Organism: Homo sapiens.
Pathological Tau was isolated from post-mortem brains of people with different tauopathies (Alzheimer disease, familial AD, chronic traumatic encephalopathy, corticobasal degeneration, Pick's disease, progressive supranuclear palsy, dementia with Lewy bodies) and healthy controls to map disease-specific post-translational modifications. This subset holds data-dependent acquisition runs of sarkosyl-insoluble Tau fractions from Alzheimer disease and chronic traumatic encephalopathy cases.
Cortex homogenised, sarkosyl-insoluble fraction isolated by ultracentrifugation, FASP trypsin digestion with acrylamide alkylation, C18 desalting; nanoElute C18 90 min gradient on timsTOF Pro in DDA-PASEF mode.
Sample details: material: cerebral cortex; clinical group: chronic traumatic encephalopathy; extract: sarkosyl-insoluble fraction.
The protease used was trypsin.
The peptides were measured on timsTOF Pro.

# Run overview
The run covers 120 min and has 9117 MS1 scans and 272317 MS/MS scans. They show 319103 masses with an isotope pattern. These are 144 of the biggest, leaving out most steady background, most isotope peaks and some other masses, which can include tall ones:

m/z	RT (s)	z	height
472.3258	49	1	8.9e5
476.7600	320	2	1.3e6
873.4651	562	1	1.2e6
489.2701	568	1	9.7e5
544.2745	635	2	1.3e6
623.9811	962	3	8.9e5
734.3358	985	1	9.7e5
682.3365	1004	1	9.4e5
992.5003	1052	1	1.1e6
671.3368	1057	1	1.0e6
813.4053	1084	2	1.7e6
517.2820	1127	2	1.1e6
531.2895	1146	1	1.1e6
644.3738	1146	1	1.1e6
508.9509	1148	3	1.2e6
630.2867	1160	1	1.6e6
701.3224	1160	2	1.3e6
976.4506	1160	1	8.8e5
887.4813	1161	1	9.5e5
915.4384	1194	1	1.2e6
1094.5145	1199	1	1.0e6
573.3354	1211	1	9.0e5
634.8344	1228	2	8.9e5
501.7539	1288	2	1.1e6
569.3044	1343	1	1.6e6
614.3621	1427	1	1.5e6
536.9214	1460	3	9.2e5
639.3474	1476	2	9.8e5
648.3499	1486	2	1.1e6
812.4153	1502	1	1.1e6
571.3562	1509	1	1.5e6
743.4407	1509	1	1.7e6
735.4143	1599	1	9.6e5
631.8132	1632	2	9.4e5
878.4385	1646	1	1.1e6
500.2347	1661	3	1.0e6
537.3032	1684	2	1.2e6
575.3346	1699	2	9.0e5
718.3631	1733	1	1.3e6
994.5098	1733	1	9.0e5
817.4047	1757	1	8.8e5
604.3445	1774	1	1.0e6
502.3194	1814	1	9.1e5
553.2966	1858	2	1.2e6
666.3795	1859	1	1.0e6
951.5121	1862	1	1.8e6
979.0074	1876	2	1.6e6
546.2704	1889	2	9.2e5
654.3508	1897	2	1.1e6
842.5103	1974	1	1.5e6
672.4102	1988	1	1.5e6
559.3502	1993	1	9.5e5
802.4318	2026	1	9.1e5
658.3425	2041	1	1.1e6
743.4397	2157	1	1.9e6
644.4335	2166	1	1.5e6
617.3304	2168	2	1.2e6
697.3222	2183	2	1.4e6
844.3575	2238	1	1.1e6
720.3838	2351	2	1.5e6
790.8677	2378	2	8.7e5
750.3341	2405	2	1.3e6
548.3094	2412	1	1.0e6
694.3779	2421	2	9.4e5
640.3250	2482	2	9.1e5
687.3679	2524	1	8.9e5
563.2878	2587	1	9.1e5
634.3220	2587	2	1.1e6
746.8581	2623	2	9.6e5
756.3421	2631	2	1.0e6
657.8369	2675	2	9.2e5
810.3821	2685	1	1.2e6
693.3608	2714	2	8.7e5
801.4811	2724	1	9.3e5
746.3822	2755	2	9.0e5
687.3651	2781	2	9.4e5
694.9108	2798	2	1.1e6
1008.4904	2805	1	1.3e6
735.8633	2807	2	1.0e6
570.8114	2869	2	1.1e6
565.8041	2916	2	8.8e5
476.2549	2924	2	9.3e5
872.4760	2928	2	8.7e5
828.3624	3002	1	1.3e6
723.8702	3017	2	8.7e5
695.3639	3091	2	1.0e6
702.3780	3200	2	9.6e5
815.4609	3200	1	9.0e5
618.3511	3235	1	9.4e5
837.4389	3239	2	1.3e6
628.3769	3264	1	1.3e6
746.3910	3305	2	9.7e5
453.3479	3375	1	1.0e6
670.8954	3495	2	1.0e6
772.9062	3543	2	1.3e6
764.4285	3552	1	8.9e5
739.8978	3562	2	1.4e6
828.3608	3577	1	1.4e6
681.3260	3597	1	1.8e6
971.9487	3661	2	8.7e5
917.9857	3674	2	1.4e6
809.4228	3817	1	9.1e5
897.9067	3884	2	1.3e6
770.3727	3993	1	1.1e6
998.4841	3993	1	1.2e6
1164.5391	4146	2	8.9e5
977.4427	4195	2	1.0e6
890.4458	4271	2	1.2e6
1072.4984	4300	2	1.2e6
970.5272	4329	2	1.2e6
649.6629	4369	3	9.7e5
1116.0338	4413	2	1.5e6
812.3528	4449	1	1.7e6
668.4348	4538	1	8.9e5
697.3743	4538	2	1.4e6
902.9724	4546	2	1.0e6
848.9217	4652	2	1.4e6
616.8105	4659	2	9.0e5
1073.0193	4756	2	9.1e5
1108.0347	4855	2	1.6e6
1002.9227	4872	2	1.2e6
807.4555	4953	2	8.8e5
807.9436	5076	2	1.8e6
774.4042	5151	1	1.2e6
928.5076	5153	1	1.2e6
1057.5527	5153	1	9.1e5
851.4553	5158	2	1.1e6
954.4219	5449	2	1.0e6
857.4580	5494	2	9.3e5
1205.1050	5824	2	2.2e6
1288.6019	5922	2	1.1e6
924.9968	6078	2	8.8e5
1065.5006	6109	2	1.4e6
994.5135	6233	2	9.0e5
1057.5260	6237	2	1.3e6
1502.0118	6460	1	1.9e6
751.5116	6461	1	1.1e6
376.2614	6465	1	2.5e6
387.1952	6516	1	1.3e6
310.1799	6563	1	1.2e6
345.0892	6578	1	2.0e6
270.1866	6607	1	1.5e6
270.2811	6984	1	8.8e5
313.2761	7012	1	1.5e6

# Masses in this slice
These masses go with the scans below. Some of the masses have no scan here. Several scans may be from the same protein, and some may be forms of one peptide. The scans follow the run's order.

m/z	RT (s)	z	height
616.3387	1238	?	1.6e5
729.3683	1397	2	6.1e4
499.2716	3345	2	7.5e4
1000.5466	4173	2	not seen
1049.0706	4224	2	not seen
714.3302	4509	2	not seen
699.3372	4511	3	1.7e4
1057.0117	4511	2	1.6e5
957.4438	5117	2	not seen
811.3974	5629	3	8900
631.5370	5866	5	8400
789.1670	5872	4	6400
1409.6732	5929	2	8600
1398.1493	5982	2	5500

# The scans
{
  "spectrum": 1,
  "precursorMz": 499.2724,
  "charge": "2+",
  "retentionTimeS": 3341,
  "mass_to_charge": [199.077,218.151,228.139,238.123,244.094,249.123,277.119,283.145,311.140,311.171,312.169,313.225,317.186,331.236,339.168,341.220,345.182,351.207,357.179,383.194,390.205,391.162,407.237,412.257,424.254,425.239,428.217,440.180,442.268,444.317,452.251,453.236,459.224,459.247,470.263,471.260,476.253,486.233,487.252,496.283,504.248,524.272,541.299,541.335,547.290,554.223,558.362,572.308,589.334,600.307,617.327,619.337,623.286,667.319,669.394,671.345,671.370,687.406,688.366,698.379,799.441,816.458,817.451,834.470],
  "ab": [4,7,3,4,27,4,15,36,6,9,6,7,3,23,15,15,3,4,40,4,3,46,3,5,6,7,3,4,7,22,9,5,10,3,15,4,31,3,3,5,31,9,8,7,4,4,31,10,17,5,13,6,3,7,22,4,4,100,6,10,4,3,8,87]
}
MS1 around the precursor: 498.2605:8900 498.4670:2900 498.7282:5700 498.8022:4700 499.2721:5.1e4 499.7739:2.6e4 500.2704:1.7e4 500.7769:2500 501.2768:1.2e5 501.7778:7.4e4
Explained peaks: 218.15: y2 | 244.09: int(EN) | 249.12: int(FE-CO) | 277.12: int(FE) | 283.15: a2 | 311.14: b2 | 313.23: y3-H2O | 331.24: y3 | 339.17: int(ENL-H2O) | 341.22: int(NLL) | 357.18: int(ENL) | 391.16: int(FEN) | 412.26: int(NLLA) | 440.18: b3 | 444.32: y4 | 470.26: int(ENLL) | 504.25: int(FENL) | 541.34: y5-NH3 | 554.22: b4 | 558.36: y5 | 667.32: b5 | 669.39: y6-H2O | 687.41: y6 | 816.46: y7-H2O | 817.45: y7-NH3 | 834.47: y7
Top hit: YFENLLAK, very high, 99%

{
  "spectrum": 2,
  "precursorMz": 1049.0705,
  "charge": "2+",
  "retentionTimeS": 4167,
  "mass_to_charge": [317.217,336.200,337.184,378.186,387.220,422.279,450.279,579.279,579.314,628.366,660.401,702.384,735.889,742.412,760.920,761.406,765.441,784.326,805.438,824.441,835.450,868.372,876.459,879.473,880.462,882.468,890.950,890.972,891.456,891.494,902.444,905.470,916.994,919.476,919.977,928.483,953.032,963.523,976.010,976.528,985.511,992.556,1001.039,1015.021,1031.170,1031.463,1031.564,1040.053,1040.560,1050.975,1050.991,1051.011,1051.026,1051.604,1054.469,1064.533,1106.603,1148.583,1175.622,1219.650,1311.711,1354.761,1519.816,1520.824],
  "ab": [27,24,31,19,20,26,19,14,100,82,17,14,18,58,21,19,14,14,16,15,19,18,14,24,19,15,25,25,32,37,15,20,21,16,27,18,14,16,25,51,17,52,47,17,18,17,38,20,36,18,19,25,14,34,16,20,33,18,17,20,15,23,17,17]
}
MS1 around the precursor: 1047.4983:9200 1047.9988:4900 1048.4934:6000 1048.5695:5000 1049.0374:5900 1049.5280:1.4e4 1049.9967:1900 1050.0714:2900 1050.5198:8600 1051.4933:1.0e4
Explained peaks: 317.22: y3 | 337.18: b4 | 422.28: a5 | 450.28: b5 | 579.31: b6 | 628.37: y6 | 702.38: y13-H2O++ | 742.41: y7 | 824.44: y15++ | 879.47: y8 | 882.47: b17-NH3++ | 890.97: b17++ | 905.47: b9 | 919.48: b18++ | 919.98: b18++ M+1 | 976.01: b19++ | 992.56: y9 | 1040.05: prec-H2O++ | 1040.56: prec-NH3++ | 1175.62: y11-NH3
Top hit: PPAALEPQTTVIHNPVDGIK, very high, 99%

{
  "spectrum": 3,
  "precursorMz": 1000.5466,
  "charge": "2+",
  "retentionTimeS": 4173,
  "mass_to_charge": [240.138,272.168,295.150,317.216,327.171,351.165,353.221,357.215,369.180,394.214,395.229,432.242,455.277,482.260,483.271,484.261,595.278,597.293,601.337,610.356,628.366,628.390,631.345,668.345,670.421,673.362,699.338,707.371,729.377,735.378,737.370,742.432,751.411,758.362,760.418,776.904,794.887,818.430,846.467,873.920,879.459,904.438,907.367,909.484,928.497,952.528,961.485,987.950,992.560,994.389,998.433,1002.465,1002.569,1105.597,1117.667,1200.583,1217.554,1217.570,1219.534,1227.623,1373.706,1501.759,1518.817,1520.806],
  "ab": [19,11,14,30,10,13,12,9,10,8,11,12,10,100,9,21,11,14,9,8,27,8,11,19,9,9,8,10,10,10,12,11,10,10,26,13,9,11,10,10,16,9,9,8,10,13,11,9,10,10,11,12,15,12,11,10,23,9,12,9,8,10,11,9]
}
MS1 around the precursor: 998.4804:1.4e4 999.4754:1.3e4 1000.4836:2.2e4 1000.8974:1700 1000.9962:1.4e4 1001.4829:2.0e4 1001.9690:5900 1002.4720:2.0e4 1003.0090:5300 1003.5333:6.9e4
Compared with scan 2, the neutral mass is about 97.05 Da lighter. Recurring here: that scan's y3, y6, y8 and y9. Shifted by that mass: that scan's b4 to 240.14 (b3 here), b5 to 353.22 (b4 here), b6 to 482.26 (b5 here).
Explained peaks: 240.14: b3 | 317.22: y3 | 353.22: b4 | 432.24: y4 | 482.26: b5 | 610.36: y6-H2O | 628.37: y6 | 707.37: b7 | 735.38: b14++ | 751.41: y14-NH3++ | 879.46: y8 | 909.48: b9 | 992.56: y9 | 1518.82: y14
Top hit: PAALEPQTTVIHNPVDGIK, very high, 99%

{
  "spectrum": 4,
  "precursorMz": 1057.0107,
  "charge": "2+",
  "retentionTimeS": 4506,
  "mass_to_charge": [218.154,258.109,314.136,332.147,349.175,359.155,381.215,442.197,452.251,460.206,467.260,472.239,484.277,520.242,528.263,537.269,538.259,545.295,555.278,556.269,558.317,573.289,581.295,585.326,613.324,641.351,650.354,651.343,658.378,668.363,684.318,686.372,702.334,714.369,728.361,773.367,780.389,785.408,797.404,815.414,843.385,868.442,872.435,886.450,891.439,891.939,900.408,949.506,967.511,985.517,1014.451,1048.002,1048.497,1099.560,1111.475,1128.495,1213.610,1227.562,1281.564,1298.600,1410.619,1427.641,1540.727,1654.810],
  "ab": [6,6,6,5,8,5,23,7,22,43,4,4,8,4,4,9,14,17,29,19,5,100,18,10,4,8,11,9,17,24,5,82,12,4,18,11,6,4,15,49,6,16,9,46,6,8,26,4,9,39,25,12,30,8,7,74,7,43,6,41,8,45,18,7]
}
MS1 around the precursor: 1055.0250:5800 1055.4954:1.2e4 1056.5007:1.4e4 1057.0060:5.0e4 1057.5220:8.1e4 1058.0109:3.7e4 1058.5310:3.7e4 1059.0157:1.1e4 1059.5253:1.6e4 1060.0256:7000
Explained peaks: 258.11: int(EQ) | 314.14: b3-H2O | 332.15: b3 | 359.16: int(TEQ) | 381.22: y3 | 442.20: b4-H2O | 452.25: y4 | 460.21: b4 | 472.24: int(TEQL) | 484.28: int(EQLI) | 545.30: a5 | 555.28: b5-H2O | 573.29: b5 | 581.30: y5 | 658.38: a6 | 668.36: b6-H2O | 686.37: b6 | 728.36: y6 | 797.40: b7-H2O | 815.41: b7 | 843.39: y7 | 868.44: b8-H2O | 886.45: b8 | 891.44: y16++ | 891.94: y16++ M+1 | 900.41: y8 | 967.51: b9-H2O | 985.52: b9 | 1014.45: y9 | 1048.00: prec-H2O++ | 1048.50: prec-NH3++ | 1099.56: b10 | 1111.48: y10-NH3 | 1128.50: y10 | 1213.61: b11 | 1227.56: y11 | 1281.56: y12-NH3 | 1298.60: y12 | 1410.62: y13-NH3 | 1427.64: y13 | 1540.73: y14
Top hit: TTEQLIEAVNNGDFEAYAK, very high, 99%

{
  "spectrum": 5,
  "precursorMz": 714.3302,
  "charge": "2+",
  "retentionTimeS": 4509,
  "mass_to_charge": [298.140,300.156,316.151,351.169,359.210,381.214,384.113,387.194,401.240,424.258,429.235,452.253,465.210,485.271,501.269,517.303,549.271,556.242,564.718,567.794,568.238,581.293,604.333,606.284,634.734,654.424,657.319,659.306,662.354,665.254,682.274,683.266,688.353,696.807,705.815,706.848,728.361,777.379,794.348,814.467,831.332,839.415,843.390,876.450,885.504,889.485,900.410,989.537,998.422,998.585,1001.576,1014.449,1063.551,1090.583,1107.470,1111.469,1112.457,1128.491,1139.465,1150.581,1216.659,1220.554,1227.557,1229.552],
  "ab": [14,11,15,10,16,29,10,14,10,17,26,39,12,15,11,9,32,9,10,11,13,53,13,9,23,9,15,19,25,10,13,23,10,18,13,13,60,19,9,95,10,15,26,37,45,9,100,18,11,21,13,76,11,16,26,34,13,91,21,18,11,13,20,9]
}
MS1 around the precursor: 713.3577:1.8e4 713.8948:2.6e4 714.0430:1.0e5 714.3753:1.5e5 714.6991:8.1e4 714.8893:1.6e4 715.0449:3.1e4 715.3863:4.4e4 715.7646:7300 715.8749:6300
Against scan 4, this peptide measures about 685.36 Da lighter. Recurring here: that scan's y4, y5, y6, y7, y8, y9, y10 and y11. Moved by the same mass: scan 4's b9 to 300.16 (b3 here).
Explained peaks: 300.16: b3 | 381.21: y3 | 452.25: y4 | 556.24: y10-NH3++ | 568.24: b6-NH3 | 581.29: y5 | 682.27: b7-H2O | 683.27: b7-NH3 | 705.82: prec-NH3++ | 728.36: y6 | 843.39: y7 | 900.41: y8 | 1014.45: y9 | 1111.47: y10-NH3 | 1128.49: y10 | 1227.56: y11
Top hit: EAVNNGDFEAYAK, very high, 99%

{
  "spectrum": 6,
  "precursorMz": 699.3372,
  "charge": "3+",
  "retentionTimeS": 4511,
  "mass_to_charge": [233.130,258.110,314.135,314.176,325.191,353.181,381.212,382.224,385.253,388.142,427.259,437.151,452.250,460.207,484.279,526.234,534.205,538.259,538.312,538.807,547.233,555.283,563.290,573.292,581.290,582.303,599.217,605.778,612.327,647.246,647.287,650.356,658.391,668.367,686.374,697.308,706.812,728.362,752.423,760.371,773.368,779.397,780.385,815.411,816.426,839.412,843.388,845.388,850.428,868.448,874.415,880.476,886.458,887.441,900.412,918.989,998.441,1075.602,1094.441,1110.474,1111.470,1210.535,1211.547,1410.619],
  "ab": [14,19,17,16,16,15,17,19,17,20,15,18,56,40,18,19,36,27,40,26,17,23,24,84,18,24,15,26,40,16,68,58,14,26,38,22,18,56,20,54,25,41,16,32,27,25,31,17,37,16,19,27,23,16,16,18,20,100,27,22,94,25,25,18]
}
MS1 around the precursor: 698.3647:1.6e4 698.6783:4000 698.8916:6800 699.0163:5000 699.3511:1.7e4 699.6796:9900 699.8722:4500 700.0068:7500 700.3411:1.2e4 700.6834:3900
Explained peaks: 258.11: int(EQ) | 314.14: b3-H2O | 381.21: y3 | 452.25: y4 | 460.21: b4 | 484.28: int(EQLI) | 547.23: y10-H2O++ | 555.28: b5-H2O | 563.29: y5-H2O | 573.29: b5 | 581.29: y5 | 605.78: y11++ | 668.37: b6-H2O | 686.37: b6 | 697.31: y13-NH3++ | 728.36: y6 | 815.41: b7 | 843.39: y7 | 868.45: b8-H2O | 874.42: y16-NH3++ | 886.46: b8 | 900.41: y8 | 1094.44: y10-NH3 | 1111.47: y10 | 1210.54: y11 | 1211.55: y11 M+1 | 1410.62: y13
Top hit: TTEQLIEAVNN[-17.0265]GDFEAYAK, very low, 35%; TTEQLIEAVN[-17.0265]NGDFEAYAK, very low, 35%; anything else, very low, 30%
Localization is not certain.

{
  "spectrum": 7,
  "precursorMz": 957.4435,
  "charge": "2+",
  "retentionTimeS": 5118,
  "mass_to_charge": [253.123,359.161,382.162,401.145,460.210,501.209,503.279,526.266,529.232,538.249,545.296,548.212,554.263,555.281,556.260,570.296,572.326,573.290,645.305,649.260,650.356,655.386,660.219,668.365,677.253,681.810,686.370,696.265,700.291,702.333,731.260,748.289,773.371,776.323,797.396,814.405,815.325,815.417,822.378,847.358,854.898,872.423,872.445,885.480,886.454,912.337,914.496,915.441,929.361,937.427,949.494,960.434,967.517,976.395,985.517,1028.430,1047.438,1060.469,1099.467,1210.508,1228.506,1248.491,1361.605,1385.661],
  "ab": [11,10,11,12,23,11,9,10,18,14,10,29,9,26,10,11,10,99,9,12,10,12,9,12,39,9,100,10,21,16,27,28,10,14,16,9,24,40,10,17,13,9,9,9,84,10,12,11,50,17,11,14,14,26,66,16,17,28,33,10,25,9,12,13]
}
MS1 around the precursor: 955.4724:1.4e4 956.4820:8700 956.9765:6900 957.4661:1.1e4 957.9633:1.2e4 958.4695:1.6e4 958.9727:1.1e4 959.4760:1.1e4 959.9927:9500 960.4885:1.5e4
Compared with scan 4, the neutral mass is about 199.13 Da lighter. The peaks in common include scan 4's b4, b5, b6, b7, b8 and b9. Shifted by that mass: scan 4's y4 to 253.12 (y2 here), y5 to 382.16 (y3 here), y6 to 529.23 (y4 here), y9 to 815.33 (y7 here), y10 to 929.36 (y8 here).
Explained peaks: 253.12: y2 | 382.16: y3 | 401.15: int(NNGD) | 460.21: b4 | 529.23: y4 | 545.30: a5 | 555.28: b5-H2O | 556.26: b5-NH3 | 573.29: b5 | 668.37: b6-H2O | 686.37: b6 | 797.40: b7-H2O | 815.33: y7 | 815.42: b7 | 886.45: b8 | 912.34: y8-NH3 | 929.36: y8 | 967.52: b9-H2O | 985.52: b9 | 1028.43: y9 | 1099.47: y10 | 1210.51: y11-H2O | 1228.51: y11 | 1385.66: b13
Top hit: TTEQLIEAVNNGDFEAY, very high, 99%

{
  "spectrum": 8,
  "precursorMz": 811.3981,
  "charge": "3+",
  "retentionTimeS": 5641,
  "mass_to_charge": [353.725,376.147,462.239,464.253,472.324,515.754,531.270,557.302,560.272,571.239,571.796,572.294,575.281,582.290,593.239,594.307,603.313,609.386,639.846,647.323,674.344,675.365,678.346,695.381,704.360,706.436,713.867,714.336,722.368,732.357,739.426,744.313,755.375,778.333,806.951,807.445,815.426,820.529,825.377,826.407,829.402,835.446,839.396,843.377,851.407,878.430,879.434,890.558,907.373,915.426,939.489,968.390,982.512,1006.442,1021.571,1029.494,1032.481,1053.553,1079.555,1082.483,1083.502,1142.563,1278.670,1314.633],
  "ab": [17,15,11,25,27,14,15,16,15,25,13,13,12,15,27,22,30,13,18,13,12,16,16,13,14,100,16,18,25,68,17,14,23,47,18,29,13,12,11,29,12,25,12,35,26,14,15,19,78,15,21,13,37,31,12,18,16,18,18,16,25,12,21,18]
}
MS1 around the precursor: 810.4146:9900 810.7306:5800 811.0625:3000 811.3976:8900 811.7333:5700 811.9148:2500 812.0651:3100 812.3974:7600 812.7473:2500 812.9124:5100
Explained peaks: 560.27: y9++ | 582.29: int(PEALGN) | 603.31: b6 | 704.36: a7 | 714.34: b7-H2O | 732.36: b7 | 778.33: y6 | 829.40: b8 | 843.38: y7-CH4SO | 907.37: y7 | 915.43: y16++ | 1006.44: y8 | 1029.49: b10 | 1032.48: y18++ | 1142.56: b11
Top hit: PGLTSFEPEALGNLVEGM[+15.9949]DFHR, high, 85%; anything else, very low, 15%

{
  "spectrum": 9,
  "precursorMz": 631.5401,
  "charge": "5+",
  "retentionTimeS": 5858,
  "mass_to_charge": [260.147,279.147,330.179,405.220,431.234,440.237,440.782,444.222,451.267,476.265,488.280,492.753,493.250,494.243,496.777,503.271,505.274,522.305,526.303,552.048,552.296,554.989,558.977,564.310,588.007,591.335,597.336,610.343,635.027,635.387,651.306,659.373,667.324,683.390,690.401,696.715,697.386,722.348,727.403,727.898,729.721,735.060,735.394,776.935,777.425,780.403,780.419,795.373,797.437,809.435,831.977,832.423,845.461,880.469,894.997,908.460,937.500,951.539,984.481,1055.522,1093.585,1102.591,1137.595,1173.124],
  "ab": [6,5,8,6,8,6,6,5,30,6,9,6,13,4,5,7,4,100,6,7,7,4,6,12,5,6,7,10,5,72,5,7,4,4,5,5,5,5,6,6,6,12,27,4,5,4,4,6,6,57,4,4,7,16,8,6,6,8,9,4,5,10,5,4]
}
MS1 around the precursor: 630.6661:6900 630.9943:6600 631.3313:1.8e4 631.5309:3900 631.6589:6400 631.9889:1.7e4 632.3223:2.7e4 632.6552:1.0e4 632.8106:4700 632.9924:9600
Explained peaks: 260.15: b7+++ | 330.18: b3 | 405.22: y6++ | 431.23: b8-H2O++ | 440.24: b8++ | 451.27: y3 | 476.27: y8++ | 496.78: b9++ | 505.27: y4-NH3 | 522.31: y4 | 610.34: b11++ | 635.39: y5 | 696.72: b19+++ | 727.40: b13++ | 735.06: b20+++ | 735.39: b20+++ M+1 | 776.94: b14++ | 809.44: y6 | 845.46: b15++ | 880.47: y7 | 895.00: b16++ | 951.54: b17++ | 1093.59: b20-NH3++ | 1137.60: b21++ | 1173.12: b22++
Top hit: NSKPIHTTILNPHVHVIGEDAAC[+71.0371]IAYIR, very high, 99%

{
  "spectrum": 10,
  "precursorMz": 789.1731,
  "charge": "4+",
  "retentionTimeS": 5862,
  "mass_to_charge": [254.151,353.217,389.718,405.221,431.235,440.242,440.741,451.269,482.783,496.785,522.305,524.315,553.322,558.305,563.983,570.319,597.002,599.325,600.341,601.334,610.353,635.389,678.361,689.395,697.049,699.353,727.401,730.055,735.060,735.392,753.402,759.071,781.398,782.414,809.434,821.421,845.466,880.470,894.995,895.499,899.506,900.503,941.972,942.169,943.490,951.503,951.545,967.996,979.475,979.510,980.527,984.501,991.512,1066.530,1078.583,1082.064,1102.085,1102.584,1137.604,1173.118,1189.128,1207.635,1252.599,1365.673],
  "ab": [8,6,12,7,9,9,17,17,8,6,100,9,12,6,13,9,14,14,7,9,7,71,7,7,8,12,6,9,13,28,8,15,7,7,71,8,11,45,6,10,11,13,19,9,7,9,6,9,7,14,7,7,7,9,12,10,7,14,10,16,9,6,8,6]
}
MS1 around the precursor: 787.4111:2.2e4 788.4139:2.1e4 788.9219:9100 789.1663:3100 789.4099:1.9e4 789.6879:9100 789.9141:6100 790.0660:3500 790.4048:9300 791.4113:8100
Same neutral mass as scan 9, at another charge and at about the same time. Shared peaks include that scan's b21++, b22++, y3, y4, y5, y6, y6++ and y7.
Explained peaks: 389.72: b7++ | 405.22: y6++ | 431.24: b8-H2O++ | 440.24: b8++ | 440.74: y7++ | 451.27: y3 | 496.79: b9++ | 522.31: y4 | 553.32: b10++ | 563.98: b15+++ | 570.32: int(PHVHV) | 597.00: b16+++ | 601.33: b11-H2O++ | 610.35: b11++ | 635.39: y5 | 727.40: b13++ | 735.06: b20+++ | 735.39: b20+++ M+1 | 759.07: y20+++ | 782.41: b22+++ | 809.43: y6 | 845.47: b15++ | 880.47: y7 | 895.00: b16++ | 895.50: b16++ M+1 | 942.17: y25+++ | 951.50: y8 | 951.55: b17++ | 968.00: y17++ | 1066.53: y9 | 1102.09: b20++ | 1102.58: b20++ M+1 | 1137.60: b21++ | 1173.12: b22++ | 1252.60: y11 | 1365.67: y12
Top hit: NSKPIHTTILNPHVHVIGEDAAC[+71.0371]IAYIR, very high, 99%

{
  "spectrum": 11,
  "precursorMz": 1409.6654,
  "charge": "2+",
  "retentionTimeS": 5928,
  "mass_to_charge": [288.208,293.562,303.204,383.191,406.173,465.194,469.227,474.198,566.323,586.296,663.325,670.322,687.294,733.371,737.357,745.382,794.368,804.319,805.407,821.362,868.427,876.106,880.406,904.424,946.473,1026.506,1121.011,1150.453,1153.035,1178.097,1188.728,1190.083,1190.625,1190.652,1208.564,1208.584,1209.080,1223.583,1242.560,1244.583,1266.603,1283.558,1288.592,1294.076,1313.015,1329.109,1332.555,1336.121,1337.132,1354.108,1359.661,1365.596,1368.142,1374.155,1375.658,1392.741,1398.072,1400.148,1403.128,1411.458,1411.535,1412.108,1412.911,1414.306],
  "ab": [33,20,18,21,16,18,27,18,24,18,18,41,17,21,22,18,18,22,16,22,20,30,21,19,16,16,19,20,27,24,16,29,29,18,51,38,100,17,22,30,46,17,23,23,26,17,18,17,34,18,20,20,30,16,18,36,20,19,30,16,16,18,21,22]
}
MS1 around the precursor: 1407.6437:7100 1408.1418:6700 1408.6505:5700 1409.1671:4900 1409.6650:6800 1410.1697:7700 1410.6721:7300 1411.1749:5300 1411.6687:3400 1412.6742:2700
Explained peaks: 670.32: b6 | 687.29: y5-H2O | 794.37: y14++ | 1208.58: y22++ | 1209.08: y22++ M+1
Top hit: IC[+71.0371]DPGLTSFEPEALGNLVEGMDFHR, low, 60%; anything else, low, 40%

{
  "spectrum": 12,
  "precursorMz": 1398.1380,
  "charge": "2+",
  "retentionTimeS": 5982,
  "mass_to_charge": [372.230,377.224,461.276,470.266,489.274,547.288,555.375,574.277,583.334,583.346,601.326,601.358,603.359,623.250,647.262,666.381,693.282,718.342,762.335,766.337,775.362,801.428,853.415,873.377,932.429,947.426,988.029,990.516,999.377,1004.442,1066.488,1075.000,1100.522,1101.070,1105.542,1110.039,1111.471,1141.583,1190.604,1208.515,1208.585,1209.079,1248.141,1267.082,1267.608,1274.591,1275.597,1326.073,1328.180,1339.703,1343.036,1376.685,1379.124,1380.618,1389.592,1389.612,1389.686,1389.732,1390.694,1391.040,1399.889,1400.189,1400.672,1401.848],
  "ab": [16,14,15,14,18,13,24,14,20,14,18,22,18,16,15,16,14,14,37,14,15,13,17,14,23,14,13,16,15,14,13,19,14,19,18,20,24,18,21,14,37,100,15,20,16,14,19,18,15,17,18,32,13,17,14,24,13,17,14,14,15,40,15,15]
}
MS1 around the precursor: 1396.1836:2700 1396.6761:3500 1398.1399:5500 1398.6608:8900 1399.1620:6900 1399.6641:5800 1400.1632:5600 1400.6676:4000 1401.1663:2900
Explained peaks: 574.28: y4 | 647.26: b6 | 762.34: y6 | 873.38: y7-H2O | 1066.49: y19-NH3++ | 1075.00: y19++ | 1111.47: b10 | 1208.52: b11 | 1208.59: y22++ | 1209.08: y22++ M+1 | 1274.59: y11 | 1275.60: y11 M+1 | 1389.61: prec-NH3++
Top hit: IC[+47.9847]DPGLTSFEPEALGNLVEGMDFHR, low, 40%; anything else, low, 60%

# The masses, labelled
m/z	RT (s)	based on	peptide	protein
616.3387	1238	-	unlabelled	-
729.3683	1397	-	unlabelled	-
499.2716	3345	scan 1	YFENLLAK	CAMK2B
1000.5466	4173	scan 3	PAALEPQTTVIHNPVDGIK	CAMK2B
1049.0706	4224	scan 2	PPAALEPQTTVIHNPVDGIK	CAMK2B
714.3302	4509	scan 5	EAVNNGDFEAYAK	CAMK2B
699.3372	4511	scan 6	TTEQLIEAVNN[-17.0265]GDFEAYAK (only a guess)	CAMK2B, if the peptide is right
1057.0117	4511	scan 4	TTEQLIEAVNNGDFEAYAK	CAMK2B
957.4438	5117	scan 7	TTEQLIEAVNNGDFEAY	CAMK2B
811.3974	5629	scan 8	PGLTSFEPEALGNLVEGM[+15.9949]DFHR	CAMK2B
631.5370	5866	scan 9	NSKPIHTTILNPHVHVIGEDAAC[+71.0371]IAYIR	CAMK2B (or a close relative)
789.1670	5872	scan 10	NSKPIHTTILNPHVHVIGEDAAC[+71.0371]IAYIR	CAMK2B (or a close relative)
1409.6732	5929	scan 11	IC[+71.0371]DPGLTSFEPEALGNLVEGMDFHR (uncertain)	CAMK2B, if the peptide is right
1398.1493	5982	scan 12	IC[+47.9847]DPGLTSFEPEALGNLVEGMDFHR (only a guess)	CAMK2B, if the peptide is right

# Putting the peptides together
- Scans 1, 2, 3, 4, 5, 7, 8, 9 and 10: 8 peptides of Calcium/calmodulin-dependent protein kinase type II subunit beta (CAMK2B, Q13554). These scans cover residues 373-392, 541-559, 563-584 and 586-621 of its 666 residues. 1 of the peptides could also come from a close relative. Scans 6, 11 and 12 may belong here too.